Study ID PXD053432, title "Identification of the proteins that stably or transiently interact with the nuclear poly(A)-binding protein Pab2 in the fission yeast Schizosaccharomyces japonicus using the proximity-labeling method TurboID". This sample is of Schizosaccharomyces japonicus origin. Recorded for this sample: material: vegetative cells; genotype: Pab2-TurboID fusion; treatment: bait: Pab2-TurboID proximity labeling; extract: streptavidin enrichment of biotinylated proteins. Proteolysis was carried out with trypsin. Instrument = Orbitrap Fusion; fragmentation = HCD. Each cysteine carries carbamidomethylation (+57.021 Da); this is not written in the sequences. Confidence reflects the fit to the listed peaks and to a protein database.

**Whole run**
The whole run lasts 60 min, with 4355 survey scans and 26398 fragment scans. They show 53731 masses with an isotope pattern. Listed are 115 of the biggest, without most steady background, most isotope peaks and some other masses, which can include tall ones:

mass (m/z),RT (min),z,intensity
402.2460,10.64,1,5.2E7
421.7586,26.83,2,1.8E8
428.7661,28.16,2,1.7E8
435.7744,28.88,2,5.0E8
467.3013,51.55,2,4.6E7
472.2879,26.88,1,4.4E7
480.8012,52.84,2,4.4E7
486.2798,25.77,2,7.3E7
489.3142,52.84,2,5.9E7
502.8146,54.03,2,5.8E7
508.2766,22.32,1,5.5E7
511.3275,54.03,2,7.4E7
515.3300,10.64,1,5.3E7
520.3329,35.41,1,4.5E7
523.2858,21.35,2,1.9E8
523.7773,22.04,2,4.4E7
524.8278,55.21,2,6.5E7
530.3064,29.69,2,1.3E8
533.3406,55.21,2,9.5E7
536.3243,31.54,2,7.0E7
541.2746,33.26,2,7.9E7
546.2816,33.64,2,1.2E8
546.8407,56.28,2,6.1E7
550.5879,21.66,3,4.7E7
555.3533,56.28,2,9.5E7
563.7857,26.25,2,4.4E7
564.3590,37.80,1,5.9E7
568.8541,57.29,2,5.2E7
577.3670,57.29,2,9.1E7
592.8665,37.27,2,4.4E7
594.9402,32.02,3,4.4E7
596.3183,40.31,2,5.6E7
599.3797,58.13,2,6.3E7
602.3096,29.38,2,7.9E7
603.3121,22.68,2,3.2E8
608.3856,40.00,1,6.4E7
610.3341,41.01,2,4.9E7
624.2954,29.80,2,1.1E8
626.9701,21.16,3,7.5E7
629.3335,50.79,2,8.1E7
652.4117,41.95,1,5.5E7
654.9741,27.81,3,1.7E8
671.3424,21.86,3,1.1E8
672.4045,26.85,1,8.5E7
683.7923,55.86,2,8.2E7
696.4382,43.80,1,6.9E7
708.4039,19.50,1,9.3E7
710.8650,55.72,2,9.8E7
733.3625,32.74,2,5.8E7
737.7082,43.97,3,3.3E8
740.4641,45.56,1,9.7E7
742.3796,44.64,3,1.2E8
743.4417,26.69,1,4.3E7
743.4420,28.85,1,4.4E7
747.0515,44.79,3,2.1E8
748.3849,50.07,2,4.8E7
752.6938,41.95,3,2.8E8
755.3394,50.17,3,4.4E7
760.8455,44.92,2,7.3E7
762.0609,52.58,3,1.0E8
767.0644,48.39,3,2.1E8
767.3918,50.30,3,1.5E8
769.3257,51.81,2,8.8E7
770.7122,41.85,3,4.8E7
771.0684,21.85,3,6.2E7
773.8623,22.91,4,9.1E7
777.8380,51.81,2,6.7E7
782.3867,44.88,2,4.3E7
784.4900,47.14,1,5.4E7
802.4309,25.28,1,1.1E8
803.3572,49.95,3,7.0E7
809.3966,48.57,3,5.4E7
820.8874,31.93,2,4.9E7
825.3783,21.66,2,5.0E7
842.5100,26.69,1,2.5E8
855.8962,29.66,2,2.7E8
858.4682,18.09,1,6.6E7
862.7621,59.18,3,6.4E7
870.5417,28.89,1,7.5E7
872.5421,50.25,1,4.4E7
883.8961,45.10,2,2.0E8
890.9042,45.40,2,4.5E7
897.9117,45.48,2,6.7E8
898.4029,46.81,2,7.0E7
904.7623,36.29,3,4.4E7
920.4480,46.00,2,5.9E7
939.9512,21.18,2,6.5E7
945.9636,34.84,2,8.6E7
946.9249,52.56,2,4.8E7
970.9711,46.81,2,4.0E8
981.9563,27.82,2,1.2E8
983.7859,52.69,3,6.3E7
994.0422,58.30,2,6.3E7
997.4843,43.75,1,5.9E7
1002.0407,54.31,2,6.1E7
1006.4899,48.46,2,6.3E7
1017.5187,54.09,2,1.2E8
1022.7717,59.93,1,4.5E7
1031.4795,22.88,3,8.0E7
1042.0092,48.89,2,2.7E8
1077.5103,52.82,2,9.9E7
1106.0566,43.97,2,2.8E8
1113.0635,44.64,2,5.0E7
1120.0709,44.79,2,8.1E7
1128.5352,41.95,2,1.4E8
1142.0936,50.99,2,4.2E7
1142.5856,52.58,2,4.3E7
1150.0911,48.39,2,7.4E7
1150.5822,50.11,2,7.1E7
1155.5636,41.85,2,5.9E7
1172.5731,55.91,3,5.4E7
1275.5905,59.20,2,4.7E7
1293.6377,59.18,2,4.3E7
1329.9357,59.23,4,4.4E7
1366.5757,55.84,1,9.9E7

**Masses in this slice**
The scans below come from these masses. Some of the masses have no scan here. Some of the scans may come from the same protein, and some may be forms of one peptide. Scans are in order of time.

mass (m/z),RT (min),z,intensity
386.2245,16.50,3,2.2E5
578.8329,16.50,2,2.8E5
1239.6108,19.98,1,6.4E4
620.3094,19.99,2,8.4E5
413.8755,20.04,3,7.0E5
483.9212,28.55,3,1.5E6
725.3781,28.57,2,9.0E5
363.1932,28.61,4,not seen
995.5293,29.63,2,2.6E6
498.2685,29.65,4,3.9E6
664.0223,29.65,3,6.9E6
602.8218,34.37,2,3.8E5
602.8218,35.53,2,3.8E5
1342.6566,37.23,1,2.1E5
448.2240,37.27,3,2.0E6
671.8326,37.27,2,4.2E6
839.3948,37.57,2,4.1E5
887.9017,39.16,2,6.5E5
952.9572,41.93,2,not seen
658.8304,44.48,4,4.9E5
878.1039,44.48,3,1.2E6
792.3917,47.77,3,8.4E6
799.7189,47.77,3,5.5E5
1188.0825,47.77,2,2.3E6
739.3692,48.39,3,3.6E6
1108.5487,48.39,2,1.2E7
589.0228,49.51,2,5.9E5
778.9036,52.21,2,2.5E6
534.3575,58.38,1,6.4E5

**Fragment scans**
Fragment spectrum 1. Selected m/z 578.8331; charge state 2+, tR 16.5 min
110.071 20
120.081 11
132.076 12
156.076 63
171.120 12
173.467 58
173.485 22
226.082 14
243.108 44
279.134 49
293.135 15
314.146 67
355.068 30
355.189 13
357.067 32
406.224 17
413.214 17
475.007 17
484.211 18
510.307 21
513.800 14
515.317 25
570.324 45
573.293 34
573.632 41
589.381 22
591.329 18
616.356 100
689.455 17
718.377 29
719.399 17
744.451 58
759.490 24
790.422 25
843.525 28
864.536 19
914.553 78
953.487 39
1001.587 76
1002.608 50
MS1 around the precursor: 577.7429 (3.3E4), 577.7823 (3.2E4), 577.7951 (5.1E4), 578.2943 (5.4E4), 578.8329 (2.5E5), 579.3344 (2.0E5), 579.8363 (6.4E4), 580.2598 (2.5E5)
What each peak is: 156.076 (y1 +H); 293.135 (y2 +H); 406.224 (y3 +L); 616.356 (y5 +PL); 744.451 (y6 +K); 843.525 (y7 +V); 914.553 (y8 +A); 243.108 (b2 +NQ); 314.146 (b3 +A); 413.214 (b4 +V); 864.536 (b8); 1001.587 (b9 +H); 226.082 (b2-NH3); 570.324 (precursor-NH3^2); 110.071 (immonium H)
Proposed sequence: NQAVKPLLHH
P(correct): 0.99
Also possible: nothing close
Source protein: Pyruvate decarboxylase (SJAG_04842, B6K7W8)

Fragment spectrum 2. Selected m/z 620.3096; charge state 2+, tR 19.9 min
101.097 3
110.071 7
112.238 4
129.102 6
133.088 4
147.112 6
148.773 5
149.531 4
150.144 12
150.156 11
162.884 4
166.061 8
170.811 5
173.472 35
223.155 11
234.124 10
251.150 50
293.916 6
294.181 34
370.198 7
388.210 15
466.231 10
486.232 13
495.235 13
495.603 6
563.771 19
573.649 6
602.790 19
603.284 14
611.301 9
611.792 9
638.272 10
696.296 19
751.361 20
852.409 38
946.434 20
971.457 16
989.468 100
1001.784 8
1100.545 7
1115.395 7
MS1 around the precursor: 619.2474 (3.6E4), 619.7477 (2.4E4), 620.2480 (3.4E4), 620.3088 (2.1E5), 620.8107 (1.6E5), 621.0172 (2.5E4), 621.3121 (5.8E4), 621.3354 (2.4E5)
What each peak is: 147.112 (y1 +K); 294.181 (y2 +F); 466.231 (y4 +GD); 638.272 (y6 +GD); 751.361 (y7 +L); 852.409 (y8 +T); 989.468 (y9 +H); 495.235 (y9^2); 563.771 (y10^2 +H); 251.150 (b2 +LH); 388.210 (b3 +H); 946.434 (b9); 129.102 (y1-H2O); 971.457 (y9-H2O); 486.232 (y9-H2O^2); 370.198 (b3-H2O); 223.155 (a2); 611.301 (precursor-H2O^2); 611.792 (precursor-NH3^2); 110.071 (immonium H)
Proposed sequence: LHHTLGDGDFK
P(correct): 0.99
Also possible: nothing close
Source protein: Pyruvate decarboxylase (SJAG_04842, B6K7W8)

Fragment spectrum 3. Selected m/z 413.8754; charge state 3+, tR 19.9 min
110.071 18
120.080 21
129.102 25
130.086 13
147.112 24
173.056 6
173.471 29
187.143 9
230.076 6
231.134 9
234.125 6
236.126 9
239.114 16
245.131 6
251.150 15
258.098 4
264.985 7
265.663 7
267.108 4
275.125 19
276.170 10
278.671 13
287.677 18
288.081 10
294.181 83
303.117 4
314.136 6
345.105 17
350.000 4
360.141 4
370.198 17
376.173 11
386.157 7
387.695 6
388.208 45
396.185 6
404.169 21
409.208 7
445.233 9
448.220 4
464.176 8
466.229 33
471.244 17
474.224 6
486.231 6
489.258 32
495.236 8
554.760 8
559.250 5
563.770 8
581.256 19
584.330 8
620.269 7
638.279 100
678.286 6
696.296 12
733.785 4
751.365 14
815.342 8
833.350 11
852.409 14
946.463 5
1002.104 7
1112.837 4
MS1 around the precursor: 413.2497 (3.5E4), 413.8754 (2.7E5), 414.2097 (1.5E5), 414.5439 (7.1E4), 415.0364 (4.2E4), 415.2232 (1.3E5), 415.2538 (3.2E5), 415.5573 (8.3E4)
The same neutral mass as scan 2, at another charge and at about the same time. The peaks in common include scan 2's y1, y2, y4, y6, y7, y8, y9^2 and y10^2.
What each peak is: 147.112 (y1 +K); 294.181 (y2 +F); 409.208 (y3 +D); 466.229 (y4 +G); 581.256 (y5 +D); 638.279 (y6 +G); 751.365 (y7 +L); 852.409 (y8 +T); 495.236 (y9^2 +H); 563.770 (y10^2 +H); 251.150 (b2 +LH); 388.208 (b3 +H); 489.258 (b4 +T); 245.131 (b4^2); 387.695 (b7^2 +LGD); 129.102 (y1-H2O); 130.086 (y1-NH3); 276.170 (y2-H2O); 448.220 (y4-H2O); 620.269 (y6-H2O); 486.231 (y9-H2O^2); 554.760 (y10-H2O^2); 370.198 (b3-H2O); 471.244 (b4-H2O); 236.126 (b4-H2O^2); 584.330 (b5-H2O); 173.056 (internal GD); 230.076 (internal GDG); 239.114 (internal HT); 275.125 (internal HH); 288.081 (internal DGD); 345.105 (internal GDGD); 376.173 (internal HHT); 110.071 (immonium H); 120.080 (immonium F)
Proposed sequence: LHHTLGDGDFK
P(correct): 0.99
Also possible: nothing close
Source protein: Pyruvate decarboxylase (SJAG_04842, B6K7W8)

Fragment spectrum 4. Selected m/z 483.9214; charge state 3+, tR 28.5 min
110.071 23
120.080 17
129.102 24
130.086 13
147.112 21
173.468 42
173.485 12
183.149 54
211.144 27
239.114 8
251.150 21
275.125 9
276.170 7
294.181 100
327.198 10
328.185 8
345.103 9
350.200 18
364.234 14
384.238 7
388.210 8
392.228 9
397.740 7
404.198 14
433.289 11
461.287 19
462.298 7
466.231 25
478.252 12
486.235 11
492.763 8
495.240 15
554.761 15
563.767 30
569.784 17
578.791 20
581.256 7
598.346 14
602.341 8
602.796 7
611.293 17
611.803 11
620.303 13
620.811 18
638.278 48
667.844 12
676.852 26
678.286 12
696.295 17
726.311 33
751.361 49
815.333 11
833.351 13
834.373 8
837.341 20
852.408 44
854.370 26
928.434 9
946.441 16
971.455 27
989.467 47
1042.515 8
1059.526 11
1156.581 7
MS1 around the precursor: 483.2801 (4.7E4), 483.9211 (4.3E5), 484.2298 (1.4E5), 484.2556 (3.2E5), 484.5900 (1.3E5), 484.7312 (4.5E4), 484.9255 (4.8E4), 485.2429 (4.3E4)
Relative to scan 2, the neutral mass is about 210.14 Da heavier. The peaks in common include that scan's y2, y4, y6, y7, y8, y9, y9^2 and y10^2. Shifted by that mass: that scan's b2 to 461.287 (b4 here), b3 to 598.346 (b5 here), b9 to 1156.581 (b11 here).
What each peak is: 147.112 (y1 +K); 294.181 (y2 +F); 466.231 (y4 +GD); 581.256 (y5 +D); 638.278 (y6 +G); 751.361 (y7 +L); 852.408 (y8 +T); 989.467 (y9 +H); 495.240 (y9^2); 563.767 (y10^2 +H); 676.852 (y12^2 +LL); 211.144 (b2 +PL); 461.287 (b4 +LH); 598.346 (b5 +H); 350.200 (b6^2 +T); 492.763 (b9^2 +LGD); 1156.581 (b11 +GD); 578.791 (b11^2); 129.102 (y1-H2O); 130.086 (y1-NH3); 276.170 (y2-H2O); 971.455 (y9-H2O); 486.235 (y9-H2O^2); 554.761 (y10-H2O^2); 667.844 (y12-H2O^2); 397.740 (b7-H2O^2); 569.784 (b11-H2O^2); 183.149 (a2); 433.289 (a4); 239.114 (internal HT); 251.150 (internal LH); 275.125 (internal HH); 345.103 (internal GDGD); 364.234 (internal LLH); 388.210 (internal LHH); 110.071 (immonium H); 120.080 (immonium F)
Proposed sequence: PLLHHTLGDGDFK
P(correct): 0.99
Also possible: nothing close
Source protein: Pyruvate decarboxylase (SJAG_04842, B6K7W8)

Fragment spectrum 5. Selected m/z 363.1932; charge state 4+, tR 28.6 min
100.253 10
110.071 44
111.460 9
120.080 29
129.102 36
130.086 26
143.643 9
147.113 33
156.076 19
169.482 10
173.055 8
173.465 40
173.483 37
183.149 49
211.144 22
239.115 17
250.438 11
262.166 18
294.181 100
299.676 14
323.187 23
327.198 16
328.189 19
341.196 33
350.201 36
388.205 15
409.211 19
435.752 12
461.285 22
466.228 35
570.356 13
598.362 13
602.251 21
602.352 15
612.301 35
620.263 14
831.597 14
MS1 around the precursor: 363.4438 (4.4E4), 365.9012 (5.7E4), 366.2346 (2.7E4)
Same neutral mass as scan 4, in a different charge state and at about the same time. Recurring here: that scan's b2, b4, b6^2, y1, y2 and y4.
What each peak is: 147.113 (y1 +K); 294.181 (y2 +F); 409.211 (y3 +D); 466.228 (y4 +G); 211.144 (b2 +PL); 461.285 (b4 +LH); 299.676 (b5^2 +H); 350.201 (b6^2 +T); 129.102 (y1-H2O); 130.086 (y1-NH3); 620.263 (y6-H2O); 341.196 (b6-H2O^2); 183.149 (a2); 173.055 (internal GD); 239.115 (internal HT); 110.071 (immonium H); 120.080 (immonium F)
Proposed sequence: PLLHHTLGDGDFK
P(correct): 0.99
Also possible: nothing close
Source protein: Pyruvate decarboxylase (SJAG_04842, B6K7W8)

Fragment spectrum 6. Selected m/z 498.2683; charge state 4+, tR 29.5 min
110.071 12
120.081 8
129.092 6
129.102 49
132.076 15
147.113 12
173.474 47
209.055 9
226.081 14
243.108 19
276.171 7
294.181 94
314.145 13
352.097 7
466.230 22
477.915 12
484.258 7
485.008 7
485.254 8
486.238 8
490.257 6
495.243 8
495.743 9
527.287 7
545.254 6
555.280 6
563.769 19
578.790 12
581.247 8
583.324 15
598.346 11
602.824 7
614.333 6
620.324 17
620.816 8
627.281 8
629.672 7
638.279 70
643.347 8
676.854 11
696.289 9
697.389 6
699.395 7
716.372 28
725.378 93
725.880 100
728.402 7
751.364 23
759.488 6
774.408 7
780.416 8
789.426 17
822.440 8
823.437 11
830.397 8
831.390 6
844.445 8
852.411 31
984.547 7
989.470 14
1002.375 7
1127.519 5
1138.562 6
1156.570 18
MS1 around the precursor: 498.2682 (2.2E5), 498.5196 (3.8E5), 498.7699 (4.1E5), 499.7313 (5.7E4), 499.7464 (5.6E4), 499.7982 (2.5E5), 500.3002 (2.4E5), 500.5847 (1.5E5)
Relative to scan 5, the neutral mass is about 540.30 Da heavier. Shared peaks include scan 5's y1, y2 and y4.
What each peak is: 147.113 (y1 +K); 294.181 (y2 +F); 466.230 (y4 +GD); 638.279 (y6 +GD); 751.364 (y7 +L); 852.411 (y8 +T); 989.470 (y9 +H); 495.243 (y9^2); 563.769 (y10^2 +H); 676.854 (y12^2 +LL); 725.378 (y13^2 +P); 789.426 (y14^2 +K); 583.324 (y16^3 +AV); 243.108 (b2 +NQ); 314.145 (b3 +A); 129.102 (y1-H2O); 276.171 (y2-H2O); 486.238 (y9-H2O^2); 716.372 (y13-H2O^2); 780.416 (y14-H2O^2); 226.081 (b2-NH3); 598.346 (internal PLLHH); 699.395 (internal PLLHHT); 110.071 (immonium H); 120.081 (immonium F); 495.743 (y9^2 isotope); 725.880 (y13^2 isotope)
Proposed sequence: NQAVKPLLHHTLGDGDFK
P(correct): 0.99
Also possible: nothing close
Source protein: Pyruvate decarboxylase (SJAG_04842, B6K7W8)

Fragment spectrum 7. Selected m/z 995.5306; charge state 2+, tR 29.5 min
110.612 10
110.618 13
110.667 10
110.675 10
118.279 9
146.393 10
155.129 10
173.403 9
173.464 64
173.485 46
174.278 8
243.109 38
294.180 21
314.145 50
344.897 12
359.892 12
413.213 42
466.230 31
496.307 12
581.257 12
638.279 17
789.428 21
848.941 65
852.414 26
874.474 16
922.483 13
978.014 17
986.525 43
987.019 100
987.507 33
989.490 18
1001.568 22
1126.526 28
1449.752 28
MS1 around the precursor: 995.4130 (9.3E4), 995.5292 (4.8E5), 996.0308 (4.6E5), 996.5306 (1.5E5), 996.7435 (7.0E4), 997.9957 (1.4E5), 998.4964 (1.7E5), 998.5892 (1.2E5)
Same neutral mass as scan 6, in a different charge state and at about the same time. Shared peaks include that scan's b2, b3, y2, y4, y6, y8 and y14^2.
What each peak is: 294.180 (y2 +FK); 466.230 (y4 +GD); 581.257 (y5 +D); 638.279 (y6 +G); 852.414 (y8 +TL); 1126.526 (y10 +HH); 1449.752 (y13 +PLL); 789.428 (y14^2 +K); 874.474 (y16^2 +AV); 243.109 (b2 +NQ); 314.145 (b3 +A); 413.213 (b4 +V); 848.941 (b16^2); 922.483 (b17^2 +F); 986.525 (precursor-H2O^2); 987.019 (precursor-NH3^2)
Proposed sequence: NQAVKPLLHHTLGDGDFK
P(correct): 0.99
Also possible: nothing close
Source protein: Pyruvate decarboxylase (SJAG_04842, B6K7W8)

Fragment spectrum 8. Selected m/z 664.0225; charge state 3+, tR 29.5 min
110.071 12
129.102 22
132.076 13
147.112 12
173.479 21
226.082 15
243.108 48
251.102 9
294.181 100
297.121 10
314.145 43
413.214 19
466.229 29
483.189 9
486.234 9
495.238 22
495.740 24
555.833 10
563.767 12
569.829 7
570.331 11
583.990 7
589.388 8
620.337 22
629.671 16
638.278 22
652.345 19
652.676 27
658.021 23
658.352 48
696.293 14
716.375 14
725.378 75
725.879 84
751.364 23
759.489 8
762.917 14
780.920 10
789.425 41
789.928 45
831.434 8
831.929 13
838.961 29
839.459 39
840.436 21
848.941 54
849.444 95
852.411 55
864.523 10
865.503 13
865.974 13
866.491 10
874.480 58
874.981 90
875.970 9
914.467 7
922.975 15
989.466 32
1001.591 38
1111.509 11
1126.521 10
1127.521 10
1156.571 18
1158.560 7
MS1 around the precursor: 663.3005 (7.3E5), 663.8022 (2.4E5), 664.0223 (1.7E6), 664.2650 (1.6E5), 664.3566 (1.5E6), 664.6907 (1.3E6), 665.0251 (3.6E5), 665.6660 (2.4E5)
Same neutral mass as scan 7, in a different charge state and at about the same time. Shared peaks include scan 7's b16^2, y2, y4, y6, y8, y10, y14^2 and y16^2.
What each peak is: 147.112 (y1 +K); 294.181 (y2 +F); 466.229 (y4 +GD); 638.278 (y6 +GD); 751.364 (y7 +L); 852.411 (y8 +T); 989.466 (y9 +H); 495.238 (y9^2); 1126.521 (y10 +H); 563.767 (y10^2); 725.378 (y13^2 +PLL); 789.425 (y14^2 +K); 838.961 (y15^2 +V); 874.480 (y16^2 +A); 243.108 (b2 +NQ); 314.145 (b3 +A); 413.214 (b4 +V); 864.523 (b8); 1001.591 (b9 +H); 569.829 (b10^2 +H); 762.917 (b14^2); 848.941 (b16^2 +GD); 129.102 (y1-H2O); 486.234 (y9-H2O^2); 716.375 (y13-H2O^2); 226.082 (b2-NH3); 297.121 (b3-NH3); 840.436 (b16-NH3^2); 658.021 (precursor-H2O^3); 658.352 (precursor-NH3^3); 110.071 (immonium H); 495.740 (y9^2 isotope); 725.879 (y13^2 isotope); 789.928 (y14^2 isotope); 839.459 (y15^2 isotope); 849.444 (b16^2 isotope); 874.981 (y16^2 isotope); 1127.521 (y10 isotope)
Proposed sequence: NQAVKPLLHHTLGDGDFK
P(correct): 0.99
Also possible: nothing close
Source protein: Pyruvate decarboxylase (SJAG_04842, B6K7W8)

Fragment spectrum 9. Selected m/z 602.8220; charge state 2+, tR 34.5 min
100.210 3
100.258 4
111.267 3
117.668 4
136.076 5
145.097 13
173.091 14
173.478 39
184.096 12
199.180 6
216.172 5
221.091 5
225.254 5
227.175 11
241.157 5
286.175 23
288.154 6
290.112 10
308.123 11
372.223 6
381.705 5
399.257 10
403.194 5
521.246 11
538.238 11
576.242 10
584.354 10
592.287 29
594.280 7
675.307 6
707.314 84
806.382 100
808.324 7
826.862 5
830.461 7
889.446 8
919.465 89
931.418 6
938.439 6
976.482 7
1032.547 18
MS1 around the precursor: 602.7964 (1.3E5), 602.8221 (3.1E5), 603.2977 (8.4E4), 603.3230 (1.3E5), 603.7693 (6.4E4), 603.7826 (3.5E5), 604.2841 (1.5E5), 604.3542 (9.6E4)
What each peak is: 521.246 (y4); 592.287 (y5 +A); 707.314 (y6 +D); 806.382 (y7 +V); 919.465 (y8 +L); 1032.547 (y9 +I); 173.091 (b2 +TA); 286.175 (b3 +I); 399.257 (b4 +L); 145.097 (a2); 199.180 (internal IL-CO); 227.175 (internal IL)
Proposed sequence: TAILVDACVSR
P(correct): 0.99
Also possible: nothing close
Source protein: Pyruvate decarboxylase (SJAG_04842, B6K7W8)

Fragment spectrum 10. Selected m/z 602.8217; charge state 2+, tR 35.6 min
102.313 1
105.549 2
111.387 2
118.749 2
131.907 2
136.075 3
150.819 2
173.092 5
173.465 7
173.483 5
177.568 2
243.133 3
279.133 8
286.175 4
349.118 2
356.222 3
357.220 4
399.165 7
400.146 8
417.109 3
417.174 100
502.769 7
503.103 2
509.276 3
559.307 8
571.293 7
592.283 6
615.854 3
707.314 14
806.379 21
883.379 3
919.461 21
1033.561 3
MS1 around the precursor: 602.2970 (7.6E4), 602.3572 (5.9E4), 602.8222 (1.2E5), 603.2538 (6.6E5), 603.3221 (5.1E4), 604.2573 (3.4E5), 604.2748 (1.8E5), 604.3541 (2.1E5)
The same precursor as scan 9. Shared peaks include that scan's b2, b3, y5, y6, y7 and y8.
What each peak is: 592.283 (y5); 707.314 (y6 +D); 806.379 (y7 +V); 919.461 (y8 +L); 173.092 (b2 +TA); 286.175 (b3 +I)
Proposed sequence: TAILVDACVSR
P(correct): 0.99
Also possible: nothing close
Source protein: Pyruvate decarboxylase (SJAG_04842, B6K7W8)

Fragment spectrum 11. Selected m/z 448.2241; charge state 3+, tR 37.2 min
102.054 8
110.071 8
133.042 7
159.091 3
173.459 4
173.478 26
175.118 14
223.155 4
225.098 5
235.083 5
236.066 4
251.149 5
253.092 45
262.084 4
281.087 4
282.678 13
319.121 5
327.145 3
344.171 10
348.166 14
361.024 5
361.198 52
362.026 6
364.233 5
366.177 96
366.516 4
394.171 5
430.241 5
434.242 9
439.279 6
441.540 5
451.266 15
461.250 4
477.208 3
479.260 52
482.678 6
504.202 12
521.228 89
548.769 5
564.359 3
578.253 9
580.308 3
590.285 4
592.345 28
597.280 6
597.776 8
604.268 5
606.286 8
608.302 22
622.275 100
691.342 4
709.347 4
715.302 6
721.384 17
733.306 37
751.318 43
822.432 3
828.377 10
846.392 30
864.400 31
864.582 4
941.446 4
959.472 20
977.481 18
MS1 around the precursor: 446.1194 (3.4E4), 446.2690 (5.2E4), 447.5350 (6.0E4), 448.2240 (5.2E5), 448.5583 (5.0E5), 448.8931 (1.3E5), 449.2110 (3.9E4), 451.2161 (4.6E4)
What each peak is: 175.118 (y1 +R); 361.198 (y2 +W); 521.228 (y3 +C); 622.275 (y4 +T); 751.318 (y5 +E); 864.400 (y6 +L); 977.481 (y7 +I); 366.177 (b3 +IDH); 479.260 (b4 +I); 592.345 (b5 +L); 721.384 (b6 +E); 822.432 (b7 +T); 344.171 (y2-NH3); 504.202 (y3-NH3); 604.268 (y4-H2O); 733.306 (y5-H2O); 846.392 (y6-H2O); 959.472 (y7-H2O); 548.769 (y8-H2O^2); 606.286 (y9-H2O^2); 348.166 (b3-H2O); 461.250 (b4-H2O); 451.266 (a4); 223.155 (internal HI-CO); 225.098 (internal DH-CO); 251.149 (internal HI); 253.092 (internal DH); 262.084 (internal TC); 364.233 (internal HIL); 102.054 (immonium E); 110.071 (immonium H); 133.042 (immonium C(cam)); 159.091 (immonium W)
Proposed sequence: IDHILETCWR
P(correct): 0.99
Also possible: nothing close
Source protein: Pyruvate decarboxylase (SJAG_04842, B6K7W8)

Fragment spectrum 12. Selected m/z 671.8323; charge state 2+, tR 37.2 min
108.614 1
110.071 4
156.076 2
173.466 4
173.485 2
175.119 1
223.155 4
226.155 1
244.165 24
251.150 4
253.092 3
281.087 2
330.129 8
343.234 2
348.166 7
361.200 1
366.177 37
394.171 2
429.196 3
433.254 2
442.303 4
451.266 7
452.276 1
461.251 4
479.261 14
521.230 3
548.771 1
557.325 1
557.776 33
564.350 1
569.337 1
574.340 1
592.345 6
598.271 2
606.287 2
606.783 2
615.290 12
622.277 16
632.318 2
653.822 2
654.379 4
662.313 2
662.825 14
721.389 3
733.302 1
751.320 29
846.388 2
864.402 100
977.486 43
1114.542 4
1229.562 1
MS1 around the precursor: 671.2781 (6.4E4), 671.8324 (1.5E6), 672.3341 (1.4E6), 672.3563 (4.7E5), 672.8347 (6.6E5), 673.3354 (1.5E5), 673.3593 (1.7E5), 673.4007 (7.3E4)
Same neutral mass as scan 11, at another charge and at about the same time. Recurring here: scan 11's b6, y1, y2, y3, y4, y5, y6 and y7.
What each peak is: 175.119 (y1 +R); 361.200 (y2 +W); 521.230 (y3 +C); 622.277 (y4 +T); 751.320 (y5 +E); 864.402 (y6 +L); 977.486 (y7 +I); 1114.542 (y8 +H); 557.776 (y8^2); 1229.562 (y9 +D); 615.290 (y9^2); 366.177 (b3 +IDH); 479.261 (b4 +I); 592.345 (b5 +L); 721.389 (b6 +E); 733.302 (y5-H2O); 846.388 (y6-H2O); 548.771 (y8-H2O^2); 606.287 (y9-H2O^2); 348.166 (b3-H2O); 461.251 (b4-H2O); 574.340 (b5-H2O); 451.266 (a4); 564.350 (a5); 662.825 (precursor-H2O^2); 223.155 (internal HI-CO); 251.150 (internal HI); 253.092 (internal DH); 110.071 (immonium H); 606.783 (y9-H2O^2 isotope)
Proposed sequence: IDHILETCWR
P(correct): 0.99
Also possible: nothing close
Source protein: Pyruvate decarboxylase (SJAG_04842, B6K7W8)

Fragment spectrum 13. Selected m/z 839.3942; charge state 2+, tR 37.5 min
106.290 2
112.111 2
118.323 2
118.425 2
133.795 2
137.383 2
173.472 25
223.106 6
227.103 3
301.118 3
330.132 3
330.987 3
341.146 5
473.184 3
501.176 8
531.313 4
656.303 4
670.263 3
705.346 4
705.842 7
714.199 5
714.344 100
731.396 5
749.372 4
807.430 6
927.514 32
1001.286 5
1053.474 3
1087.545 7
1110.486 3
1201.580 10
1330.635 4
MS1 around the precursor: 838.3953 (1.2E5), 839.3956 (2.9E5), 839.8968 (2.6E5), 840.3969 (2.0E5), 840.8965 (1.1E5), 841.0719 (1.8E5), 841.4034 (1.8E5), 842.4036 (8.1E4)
What each peak is: 531.313 (y5); 731.396 (y7 +AE); 927.514 (y9 +PV); 1087.545 (y10 +C); 1201.580 (y11 +N); 1330.635 (y12 +E); 714.344 (y13^2 +P); 705.346 (y13-H2O^2); 223.106 (a2); 227.103 (internal PE); 330.132 (internal EAE); 341.146 (internal PEN); 501.176 (internal PENC); 705.842 (y13-H2O^2 isotope)
Proposed sequence: SYPENCPVAEAEALK
P(correct): 0.99
Also possible: nothing close
Source protein: Pyruvate decarboxylase (SJAG_04842, B6K7W8)

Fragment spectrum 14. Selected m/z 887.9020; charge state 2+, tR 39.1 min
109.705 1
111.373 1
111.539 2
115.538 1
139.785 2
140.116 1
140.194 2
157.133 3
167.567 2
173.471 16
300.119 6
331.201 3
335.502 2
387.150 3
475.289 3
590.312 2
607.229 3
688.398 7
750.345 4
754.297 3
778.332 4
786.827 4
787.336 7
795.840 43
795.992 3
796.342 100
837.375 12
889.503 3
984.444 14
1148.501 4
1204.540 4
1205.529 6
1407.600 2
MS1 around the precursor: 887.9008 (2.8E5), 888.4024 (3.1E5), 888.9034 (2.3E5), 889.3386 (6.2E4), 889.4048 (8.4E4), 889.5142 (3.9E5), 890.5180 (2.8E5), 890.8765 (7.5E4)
What each peak is: 475.289 (y5); 590.312 (y6 +D); 750.345 (y7 +C); 837.375 (y8 +S); 984.444 (y9 +F); 1204.540 (y11 +GY); 795.840 (y15^2); 786.827 (y15-H2O^2); 787.336 (y15-NH3^2); 157.133 (a2); 300.119 (internal PSD); 387.150 (internal PSDS)
Proposed sequence: AIPSDSGYFSCDASGLK
P(correct): 0.90
Also possible: nothing close
Source protein: Pyruvate decarboxylase (SJAG_04842, B6K7W8)

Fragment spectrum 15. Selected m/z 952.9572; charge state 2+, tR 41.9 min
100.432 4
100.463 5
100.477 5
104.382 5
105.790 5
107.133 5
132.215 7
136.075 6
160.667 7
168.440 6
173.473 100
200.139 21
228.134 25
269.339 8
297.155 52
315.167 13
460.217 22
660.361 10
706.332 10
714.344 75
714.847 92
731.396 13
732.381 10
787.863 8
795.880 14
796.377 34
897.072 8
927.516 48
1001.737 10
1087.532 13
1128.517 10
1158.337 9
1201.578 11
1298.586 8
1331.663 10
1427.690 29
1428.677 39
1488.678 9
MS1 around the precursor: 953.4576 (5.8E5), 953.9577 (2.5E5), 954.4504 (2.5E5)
Compared with scan 13, the neutral mass is about 227.13 Da heavier. Recurring here: scan 13's y7, y9, y10, y11 and y13^2.
What each peak is: 660.361 (y6); 731.396 (y7 +A); 927.516 (y9 +PV); 1087.532 (y10 +C); 1201.578 (y11 +N); 1427.690 (y13 +PE); 714.344 (y13^2); 795.880 (y14^2 +Y); 228.134 (b2 +NL); 315.167 (b3 +S); 297.155 (b3-H2O); 460.217 (b4-H2O); 200.139 (a2); 136.075 (immonium Y); 714.847 (y13^2 isotope)
Proposed sequence: NLSYPENCPVAEAEALK
P(correct): 0.99
Also possible: nothing close
Source protein: Pyruvate decarboxylase (SJAG_04842, B6K7W8)

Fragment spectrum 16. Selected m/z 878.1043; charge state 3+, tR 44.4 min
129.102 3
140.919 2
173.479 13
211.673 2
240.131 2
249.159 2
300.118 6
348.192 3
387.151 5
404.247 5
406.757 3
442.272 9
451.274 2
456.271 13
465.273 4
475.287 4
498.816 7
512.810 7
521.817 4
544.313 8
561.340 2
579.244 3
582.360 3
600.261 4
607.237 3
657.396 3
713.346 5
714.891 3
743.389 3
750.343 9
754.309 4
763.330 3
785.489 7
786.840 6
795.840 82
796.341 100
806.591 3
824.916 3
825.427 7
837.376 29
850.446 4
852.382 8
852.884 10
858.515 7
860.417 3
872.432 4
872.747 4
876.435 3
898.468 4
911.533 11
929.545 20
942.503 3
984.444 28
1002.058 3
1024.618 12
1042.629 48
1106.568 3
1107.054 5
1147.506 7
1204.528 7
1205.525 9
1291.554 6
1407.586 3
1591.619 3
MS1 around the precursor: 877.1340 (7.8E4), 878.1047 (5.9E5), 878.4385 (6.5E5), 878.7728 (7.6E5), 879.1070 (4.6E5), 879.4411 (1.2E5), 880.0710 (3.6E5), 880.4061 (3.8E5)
Relative to scan 14, this peptide measures about 857.50 Da heavier. Recurring here: that scan's y5, y7, y8, y9, y11 and y15^2.
What each peak is: 404.247 (y4); 475.287 (y5 +A); 750.343 (y7 +CD); 837.376 (y8 +S); 984.444 (y9 +F); 1147.506 (y10 +Y); 1204.528 (y11 +G); 1291.554 (y12 +S); 795.840 (y15^2 +PSD); 852.382 (y16^2 +I); 582.360 (b5); 929.545 (b8 +YLA); 465.273 (b8^2); 1042.629 (b9 +I); 521.817 (b9^2); 714.891 (b13^2); 898.468 (b16^2 +GYF); 129.102 (y1-H2O); 786.840 (y15-H2O^2); 240.131 (b2-H2O); 911.533 (b8-H2O); 456.271 (b8-H2O^2); 1024.618 (b9-H2O); 512.810 (b9-H2O^2); 561.340 (b10-H2O^2); 872.432 (precursor-NH3^3); 300.118 (internal PSD); 348.192 (internal YLA); 387.151 (internal PSDS); 544.313 (internal PVYLA); 607.237 (internal PSDSGY); 657.396 (internal PVYLAI); 796.341 (y15^2 isotope); 852.884 (y16^2 isotope); 1205.525 (y11 isotope)
Proposed sequence: EKKPVYLAIPSDSGYFSCDASGLK
P(correct): 0.99
Also possible: nothing close
Source protein: Pyruvate decarboxylase (SJAG_04842, B6K7W8)

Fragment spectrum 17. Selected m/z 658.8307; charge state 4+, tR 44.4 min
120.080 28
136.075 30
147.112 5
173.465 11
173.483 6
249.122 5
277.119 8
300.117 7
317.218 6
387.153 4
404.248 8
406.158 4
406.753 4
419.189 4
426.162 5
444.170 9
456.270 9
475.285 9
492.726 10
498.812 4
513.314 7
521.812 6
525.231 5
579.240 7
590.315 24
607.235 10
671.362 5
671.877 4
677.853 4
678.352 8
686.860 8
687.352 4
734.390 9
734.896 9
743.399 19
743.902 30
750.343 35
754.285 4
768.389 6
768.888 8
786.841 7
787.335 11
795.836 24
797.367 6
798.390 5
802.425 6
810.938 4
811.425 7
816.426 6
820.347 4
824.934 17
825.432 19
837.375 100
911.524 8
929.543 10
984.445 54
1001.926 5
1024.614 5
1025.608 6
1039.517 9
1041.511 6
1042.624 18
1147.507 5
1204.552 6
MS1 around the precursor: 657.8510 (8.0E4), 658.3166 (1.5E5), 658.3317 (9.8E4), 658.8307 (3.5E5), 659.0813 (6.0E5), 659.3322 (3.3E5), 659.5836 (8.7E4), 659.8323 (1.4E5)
The same neutral mass as scan 16, in a different charge state and at about the same time. Recurring here: scan 16's b9^2, y4, y5, y7, y8, y9, y10 and y15^2.
What each peak is: 147.112 (y1 +K); 317.218 (y3 +GL); 404.248 (y4 +S); 475.285 (y5 +A); 590.315 (y6 +D); 750.343 (y7 +C); 837.375 (y8 +S); 419.189 (y8^2); 984.445 (y9 +F); 492.726 (y9^2); 1147.507 (y10 +Y); 795.836 (y15^2); 929.543 (b8); 1042.624 (b9 +I); 521.812 (b9^2); 671.362 (b12^2 +PSD); 743.399 (b14^2 +SG); 824.934 (b15^2 +Y); 820.347 (y8-NH3); 786.841 (y15-H2O^2); 787.335 (y15-NH3^2); 911.524 (b8-H2O); 456.270 (b8-H2O^2); 1024.614 (b9-H2O); 1025.608 (b9-NH3); 734.390 (b14-H2O^2); 734.896 (b14-NH3^2); 816.426 (b15-NH3^2); 300.117 (internal PSD); 387.153 (internal PSDS); 444.170 (internal PSDSG); 607.235 (internal PSDSGY); 120.080 (immonium F); 136.075 (immonium Y); 743.902 (b14^2 isotope); 825.432 (b15^2 isotope)
Proposed sequence: EKKPVYLAIPSDSGYFSCDASGLK
P(correct): 0.99
Also possible: nothing close
Source protein: Pyruvate decarboxylase (SJAG_04842, B6K7W8)

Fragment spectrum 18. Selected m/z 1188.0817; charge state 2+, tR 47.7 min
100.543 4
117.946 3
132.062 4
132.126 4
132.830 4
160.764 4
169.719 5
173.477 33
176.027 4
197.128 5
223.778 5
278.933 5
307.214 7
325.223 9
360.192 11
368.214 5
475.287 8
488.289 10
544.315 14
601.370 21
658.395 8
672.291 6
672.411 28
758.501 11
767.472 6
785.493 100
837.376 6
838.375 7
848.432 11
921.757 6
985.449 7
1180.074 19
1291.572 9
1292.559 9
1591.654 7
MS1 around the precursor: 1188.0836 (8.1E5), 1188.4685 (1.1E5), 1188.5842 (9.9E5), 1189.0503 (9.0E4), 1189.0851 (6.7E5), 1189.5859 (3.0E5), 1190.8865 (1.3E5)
Relative to scan 16, this peptide measures about 257.14 Da lighter. The peaks in common include scan 16's y5, y8 and y12. Shifted by that mass: that scan's b5 to 325.223 (b3 here), b8 to 672.411 (b6 here), b9 to 785.493 (b7 here).
What each peak is: 475.287 (y5); 837.376 (y8 +SCD); 1291.572 (y12); 325.223 (b3 +KPV); 488.289 (b4 +Y); 601.370 (b5 +L); 672.411 (b6 +A); 785.493 (b7 +I); 307.214 (b3-H2O); 767.472 (b7-H2O); 197.128 (internal PV); 360.192 (internal PVY); 544.315 (internal PVYLA)
Proposed sequence: KPVYLAIPSDSGYFSCDASGLK
P(correct): 0.90
Also possible: nothing close
Source protein: Pyruvate decarboxylase (SJAG_04842, B6K7W8)

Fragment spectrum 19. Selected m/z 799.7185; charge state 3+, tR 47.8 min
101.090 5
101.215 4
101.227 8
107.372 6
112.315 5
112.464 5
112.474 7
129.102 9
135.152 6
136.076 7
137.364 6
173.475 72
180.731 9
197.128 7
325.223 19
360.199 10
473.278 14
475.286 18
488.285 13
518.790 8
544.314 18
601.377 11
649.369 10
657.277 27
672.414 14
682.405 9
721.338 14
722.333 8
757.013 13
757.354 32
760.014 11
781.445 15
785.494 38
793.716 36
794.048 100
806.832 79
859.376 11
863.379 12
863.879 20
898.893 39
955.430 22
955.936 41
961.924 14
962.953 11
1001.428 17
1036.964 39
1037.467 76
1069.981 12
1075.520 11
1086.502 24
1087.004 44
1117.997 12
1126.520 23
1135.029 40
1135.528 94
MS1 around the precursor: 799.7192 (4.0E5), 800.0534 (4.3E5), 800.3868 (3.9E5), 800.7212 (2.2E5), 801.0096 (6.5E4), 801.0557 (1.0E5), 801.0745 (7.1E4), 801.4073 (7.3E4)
What each peak is: 475.286 (y5); 859.376 (y8 +SCD(+21.98)); 657.277 (y12^2); 806.832 (y15^2 +PSD); 863.379 (y16^2 +I); 898.893 (y17^2 +A); 955.430 (y18^2 +L); 1036.964 (y19^2 +Y); 1086.502 (y20^2 +V); 1135.029 (y21^2 +P); 325.223 (b3 +KPV); 488.285 (b4 +Y); 601.377 (b5 +L); 672.414 (b6 +A); 785.494 (b7 +I); 961.924 (b17^2); 129.102 (y1-H2O); 1126.520 (y21-NH3^2); 793.716 (precursor-H2O^3); 794.048 (precursor-NH3^3); 197.128 (internal PV); 473.278 (internal PVYL); 544.314 (internal PVYLA); 136.076 (immonium Y); 863.879 (y16^2 isotope); 955.936 (y18^2 isotope); 1037.467 (y19^2 isotope); 1087.004 (y20^2 isotope); 1135.528 (y21^2 isotope)
Proposed sequence: KPVYLAIPSDSGYFSCDASGLK and a sodium ion in place of a proton (+21.982 Da), position not fixed by the fragments
P(correct): 0.40
Also possible: nothing close
Source protein: Pyruvate decarboxylase (SJAG_04842, B6K7W8), if the peptide is right

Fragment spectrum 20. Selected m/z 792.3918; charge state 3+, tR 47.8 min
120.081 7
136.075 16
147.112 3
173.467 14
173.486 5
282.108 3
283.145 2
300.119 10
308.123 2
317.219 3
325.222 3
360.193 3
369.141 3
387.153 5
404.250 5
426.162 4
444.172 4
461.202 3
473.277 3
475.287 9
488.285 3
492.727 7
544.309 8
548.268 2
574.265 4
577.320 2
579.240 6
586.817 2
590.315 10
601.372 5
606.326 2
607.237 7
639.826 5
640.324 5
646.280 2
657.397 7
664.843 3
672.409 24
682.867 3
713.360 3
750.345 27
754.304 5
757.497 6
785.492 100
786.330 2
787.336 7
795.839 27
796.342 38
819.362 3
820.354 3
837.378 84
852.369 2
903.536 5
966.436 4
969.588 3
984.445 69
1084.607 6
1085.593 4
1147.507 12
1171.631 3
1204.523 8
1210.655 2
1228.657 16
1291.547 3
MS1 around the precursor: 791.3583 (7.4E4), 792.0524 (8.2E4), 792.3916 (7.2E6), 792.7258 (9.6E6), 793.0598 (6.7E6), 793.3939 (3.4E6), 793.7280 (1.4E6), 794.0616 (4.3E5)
Same neutral mass as scan 18, in a different charge state and at about the same time. The peaks in common include that scan's b3, b4, b5, b6, b7, y5, y8 and y12.
What each peak is: 147.112 (y1 +K); 317.219 (y3 +GL); 404.250 (y4 +S); 475.287 (y5 +A); 590.315 (y6 +D); 750.345 (y7 +C); 837.378 (y8 +S); 984.445 (y9 +F); 492.727 (y9^2); 1147.507 (y10 +Y); 574.265 (y10^2); 1204.523 (y11 +G); 1291.547 (y12 +S); 646.280 (y12^2); 795.839 (y15^2 +PSD); 325.222 (b3 +KPV); 488.285 (b4 +Y); 601.372 (b5 +L); 672.409 (b6 +A); 785.492 (b7 +I); 969.588 (b9 +PS); 1084.607 (b10 +D); 1171.631 (b11 +S); 1228.657 (b12 +G); 819.362 (y8-H2O); 820.354 (y8-NH3); 966.436 (y9-H2O); 787.336 (y15-NH3^2); 577.320 (b11-H2O^2); 1210.655 (b12-H2O); 606.326 (b12-NH3^2); 757.497 (a7); 282.108 (internal PSD-H2O); 300.119 (internal PSD); 308.123 (internal SGY); 360.193 (internal PVY); 387.153 (internal PSDS); 444.172 (internal PSDSG); 473.277 (internal PVYL); 544.309 (internal PVYLA); 607.237 (internal PSDSGY); 657.397 (internal PVYLAI); 120.081 (immonium F); 136.075 (immonium Y); 796.342 (y15^2 isotope)
Proposed sequence: KPVYLAIPSDSGYFSCDASGLK
P(correct): 0.99
Also possible: nothing close
Source protein: Pyruvate decarboxylase (SJAG_04842, B6K7W8)

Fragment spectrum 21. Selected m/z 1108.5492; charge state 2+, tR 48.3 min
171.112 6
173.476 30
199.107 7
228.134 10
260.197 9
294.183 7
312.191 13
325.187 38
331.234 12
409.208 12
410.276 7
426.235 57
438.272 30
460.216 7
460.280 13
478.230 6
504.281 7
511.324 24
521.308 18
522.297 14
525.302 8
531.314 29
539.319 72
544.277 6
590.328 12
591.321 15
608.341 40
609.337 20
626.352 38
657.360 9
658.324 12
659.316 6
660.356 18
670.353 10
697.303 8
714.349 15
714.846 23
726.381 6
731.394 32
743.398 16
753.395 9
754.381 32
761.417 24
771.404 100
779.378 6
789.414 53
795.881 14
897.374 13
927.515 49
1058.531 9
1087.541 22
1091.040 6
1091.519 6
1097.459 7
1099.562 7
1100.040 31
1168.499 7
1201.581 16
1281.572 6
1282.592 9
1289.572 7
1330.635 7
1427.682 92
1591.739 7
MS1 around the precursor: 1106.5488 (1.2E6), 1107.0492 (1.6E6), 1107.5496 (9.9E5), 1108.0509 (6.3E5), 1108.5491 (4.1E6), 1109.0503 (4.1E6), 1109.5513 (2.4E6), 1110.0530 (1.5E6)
Against scan 15, this peptide measures about 311.18 Da heavier. Recurring here: that scan's y6, y7, y9, y10, y11, y13, y13^2 and y14^2. Moved by the same mass: that scan's b2 to 539.319 (b5 here), b3 to 626.352 (b6 here).
What each peak is: 260.197 (y2 +LK); 331.234 (y3 +A); 460.280 (y4 +E); 531.314 (y5 +A); 660.356 (y6 +E); 731.394 (y7 +A); 927.515 (y9 +PV); 1087.541 (y10 +C); 544.277 (y10^2); 1201.581 (y11 +N); 1330.635 (y12 +E); 1427.682 (y13 +P); 714.349 (y13^2); 795.881 (y14^2 +Y); 199.107 (b2 +TP); 312.191 (b3 +L); 426.235 (b4 +N); 539.319 (b5 +L); 626.352 (b6 +S); 789.414 (b7 +Y); 1289.572 (b11); 294.183 (b3-H2O); 409.208 (b4-NH3); 521.308 (b5-H2O); 522.297 (b5-NH3); 608.341 (b6-H2O); 771.404 (b7-H2O); 171.112 (a2); 511.324 (a5); 761.417 (a7); 1100.040 (precursor-NH3^2); 228.134 (internal LN); 325.187 (internal PLN); 438.272 (internal PLNL); 478.230 (internal NLSY); 525.302 (internal PLNLS); 714.846 (y13^2 isotope)
Proposed sequence: TPLNLSYPENCPVAEAEALK
P(correct): 0.99
Also possible: nothing close
Source protein: Pyruvate decarboxylase (SJAG_04842, B6K7W8)

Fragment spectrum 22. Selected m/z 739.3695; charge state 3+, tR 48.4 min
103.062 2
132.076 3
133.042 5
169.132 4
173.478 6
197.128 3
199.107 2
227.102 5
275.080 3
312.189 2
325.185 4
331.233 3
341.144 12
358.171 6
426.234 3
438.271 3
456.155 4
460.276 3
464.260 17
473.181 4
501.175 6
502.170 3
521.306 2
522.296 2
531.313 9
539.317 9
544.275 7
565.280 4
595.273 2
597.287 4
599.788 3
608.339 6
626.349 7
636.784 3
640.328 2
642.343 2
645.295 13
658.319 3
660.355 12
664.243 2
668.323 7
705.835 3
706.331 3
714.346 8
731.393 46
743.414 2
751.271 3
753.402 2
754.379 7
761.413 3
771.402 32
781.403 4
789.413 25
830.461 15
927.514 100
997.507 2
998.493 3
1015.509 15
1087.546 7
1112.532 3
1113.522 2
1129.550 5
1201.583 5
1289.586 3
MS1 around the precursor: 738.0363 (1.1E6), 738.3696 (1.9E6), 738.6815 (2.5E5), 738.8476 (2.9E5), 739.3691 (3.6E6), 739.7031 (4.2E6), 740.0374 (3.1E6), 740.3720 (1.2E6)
Same neutral mass as scan 21, in a different charge state and at about the same time. The peaks in common include that scan's y5, y6, y7, y9, y10, y10^2, y11 and y13^2.
What each peak is: 331.233 (y3 +ALK); 460.276 (y4 +E); 531.313 (y5 +A); 660.355 (y6 +E); 731.393 (y7 +A); 830.461 (y8 +V); 927.514 (y9 +P); 464.260 (y9^2); 1087.546 (y10 +C); 544.275 (y10^2); 1201.583 (y11 +N); 714.346 (y13^2 +PE); 199.107 (b2 +TP); 312.189 (b3 +L); 426.234 (b4 +N); 539.317 (b5 +L); 626.349 (b6 +S); 789.413 (b7 +Y); 1015.509 (b9 +PE); 1129.550 (b10 +N); 1289.586 (b11 +C); 642.343 (y6-H2O); 705.835 (y13-NH3^2); 521.306 (b5-H2O); 522.296 (b5-NH3); 608.339 (b6-H2O); 771.402 (b7-H2O); 1112.532 (b10-NH3); 761.413 (a7); 169.132 (internal PV-CO); 197.128 (internal PV); 227.102 (internal PE); 275.080 (internal NC); 325.185 (internal PLN); 341.144 (internal PEN); 438.271 (internal PLNL); 501.175 (internal PENC); 597.287 (internal PVAEAE); 133.042 (immonium C(cam)); 706.331 (y13-NH3^2 isotope)
Proposed sequence: TPLNLSYPENCPVAEAEALK
P(correct): 0.99
Also possible: nothing close
Source protein: Pyruvate decarboxylase (SJAG_04842, B6K7W8)

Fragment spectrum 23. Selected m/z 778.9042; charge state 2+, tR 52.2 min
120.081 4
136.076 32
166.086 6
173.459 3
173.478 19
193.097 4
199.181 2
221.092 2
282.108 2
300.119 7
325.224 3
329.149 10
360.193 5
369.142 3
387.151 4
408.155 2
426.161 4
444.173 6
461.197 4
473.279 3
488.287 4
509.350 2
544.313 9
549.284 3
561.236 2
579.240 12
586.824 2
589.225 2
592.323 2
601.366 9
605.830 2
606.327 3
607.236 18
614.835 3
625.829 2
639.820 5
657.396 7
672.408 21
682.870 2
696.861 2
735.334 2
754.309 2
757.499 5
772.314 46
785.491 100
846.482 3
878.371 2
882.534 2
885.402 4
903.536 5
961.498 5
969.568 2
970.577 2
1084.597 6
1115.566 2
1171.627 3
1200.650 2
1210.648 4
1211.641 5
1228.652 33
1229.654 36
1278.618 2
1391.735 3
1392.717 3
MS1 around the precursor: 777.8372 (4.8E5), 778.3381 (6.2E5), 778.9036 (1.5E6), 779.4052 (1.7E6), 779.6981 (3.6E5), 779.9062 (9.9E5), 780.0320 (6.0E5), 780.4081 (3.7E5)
Relative to scan 18, the neutral mass is about 818.35 Da lighter. Shared peaks include that scan's b3, b4, b5, b6 and b7.
What each peak is: 166.086 (y1 +F); 329.149 (y2 +Y); 772.314 (y7); 885.402 (y8 +I); 325.224 (b3 +KPV); 488.287 (b4 +Y); 601.366 (b5 +L); 672.408 (b6 +A); 785.491 (b7 +I); 882.534 (b8 +P); 969.568 (b9 +S); 1084.597 (b10 +D); 1171.627 (b11 +S); 1228.652 (b12 +G); 614.835 (b12^2); 1391.735 (b13 +Y); 754.309 (y7-H2O); 1210.648 (b12-H2O); 1211.641 (b12-NH3); 605.830 (b12-H2O^2); 606.327 (b12-NH3^2); 757.499 (a7); 193.097 (internal GY-CO); 221.092 (internal GY); 282.108 (internal PSD-H2O); 300.119 (internal PSD); 360.193 (internal PVY); 387.151 (internal PSDS); 444.173 (internal PSDSG); 473.279 (internal PVYL); 544.313 (internal PVYLA); 607.236 (internal PSDSGY); 657.396 (internal PVYLAI); 120.081 (immonium F); 136.076 (immonium Y); 970.577 (b9 isotope); 1229.654 (b12 isotope)
Proposed sequence: KPVYLAIPSDSGYF
P(correct): 0.99
Also possible: nothing close
Source protein: Pyruvate decarboxylase (SJAG_04842, B6K7W8)

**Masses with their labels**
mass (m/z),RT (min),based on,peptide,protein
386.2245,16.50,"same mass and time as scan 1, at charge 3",NQAVKPLLHH,Pyruvate decarboxylase (B6K7W8)
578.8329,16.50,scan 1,NQAVKPLLHH,Pyruvate decarboxylase (B6K7W8)
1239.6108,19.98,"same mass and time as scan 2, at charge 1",LHHTLGDGDFK,Pyruvate decarboxylase (B6K7W8)
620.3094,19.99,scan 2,LHHTLGDGDFK,Pyruvate decarboxylase (B6K7W8)
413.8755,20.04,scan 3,LHHTLGDGDFK,Pyruvate decarboxylase (B6K7W8)
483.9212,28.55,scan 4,PLLHHTLGDGDFK,Pyruvate decarboxylase (B6K7W8)
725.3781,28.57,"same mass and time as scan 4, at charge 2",PLLHHTLGDGDFK,Pyruvate decarboxylase (B6K7W8)
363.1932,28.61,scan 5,PLLHHTLGDGDFK,Pyruvate decarboxylase (B6K7W8)
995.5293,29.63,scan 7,NQAVKPLLHHTLGDGDFK,Pyruvate decarboxylase (B6K7W8)
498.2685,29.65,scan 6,NQAVKPLLHHTLGDGDFK,Pyruvate decarboxylase (B6K7W8)
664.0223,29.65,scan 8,NQAVKPLLHHTLGDGDFK,Pyruvate decarboxylase (B6K7W8)
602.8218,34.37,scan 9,TAILVDACVSR,Pyruvate decarboxylase (B6K7W8)
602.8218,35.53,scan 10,TAILVDACVSR,Pyruvate decarboxylase (B6K7W8)
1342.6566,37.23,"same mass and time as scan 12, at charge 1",IDHILETCWR,Pyruvate decarboxylase (B6K7W8)
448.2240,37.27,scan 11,IDHILETCWR,Pyruvate decarboxylase (B6K7W8)
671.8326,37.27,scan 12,IDHILETCWR,Pyruvate decarboxylase (B6K7W8)
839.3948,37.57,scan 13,SYPENCPVAEAEALK,Pyruvate decarboxylase (B6K7W8)
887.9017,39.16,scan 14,AIPSDSGYFSCDASGLK,Pyruvate decarboxylase (B6K7W8)
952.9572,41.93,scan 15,NLSYPENCPVAEAEALK,Pyruvate decarboxylase (B6K7W8)
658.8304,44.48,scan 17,EKKPVYLAIPSDSGYFSCDASGLK,Pyruvate decarboxylase (B6K7W8)
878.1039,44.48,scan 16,EKKPVYLAIPSDSGYFSCDASGLK,Pyruvate decarboxylase (B6K7W8)
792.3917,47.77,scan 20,KPVYLAIPSDSGYFSCDASGLK,Pyruvate decarboxylase (B6K7W8)
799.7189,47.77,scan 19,"KPVYLAIPSDSGYFSCDASGLK plus a sodium ion in place of a proton (+21.982 Da), site not determined (only a guess)","Pyruvate decarboxylase (B6K7W8), if the peptide is right"
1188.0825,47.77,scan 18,KPVYLAIPSDSGYFSCDASGLK,Pyruvate decarboxylase (B6K7W8)
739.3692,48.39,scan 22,TPLNLSYPENCPVAEAEALK,Pyruvate decarboxylase (B6K7W8)
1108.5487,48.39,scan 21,TPLNLSYPENCPVAEAEALK,Pyruvate decarboxylase (B6K7W8)
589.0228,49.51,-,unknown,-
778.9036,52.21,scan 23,KPVYLAIPSDSGYF,Pyruvate decarboxylase (B6K7W8)
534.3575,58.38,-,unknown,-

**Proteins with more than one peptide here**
- Scans 1, 2, 3, 4, 5, 6, 7, 8, 9, 10, 11, 12, 13, 14, 15, 16, 17, 18, 20, 21, 22 and 23: 13 peptides of Pyruvate decarboxylase (SJAG_04842, B6K7W8). These scans cover residues 110-127, 153-206 and 218-228 of its 571 residues. Scan 19 may belong here too.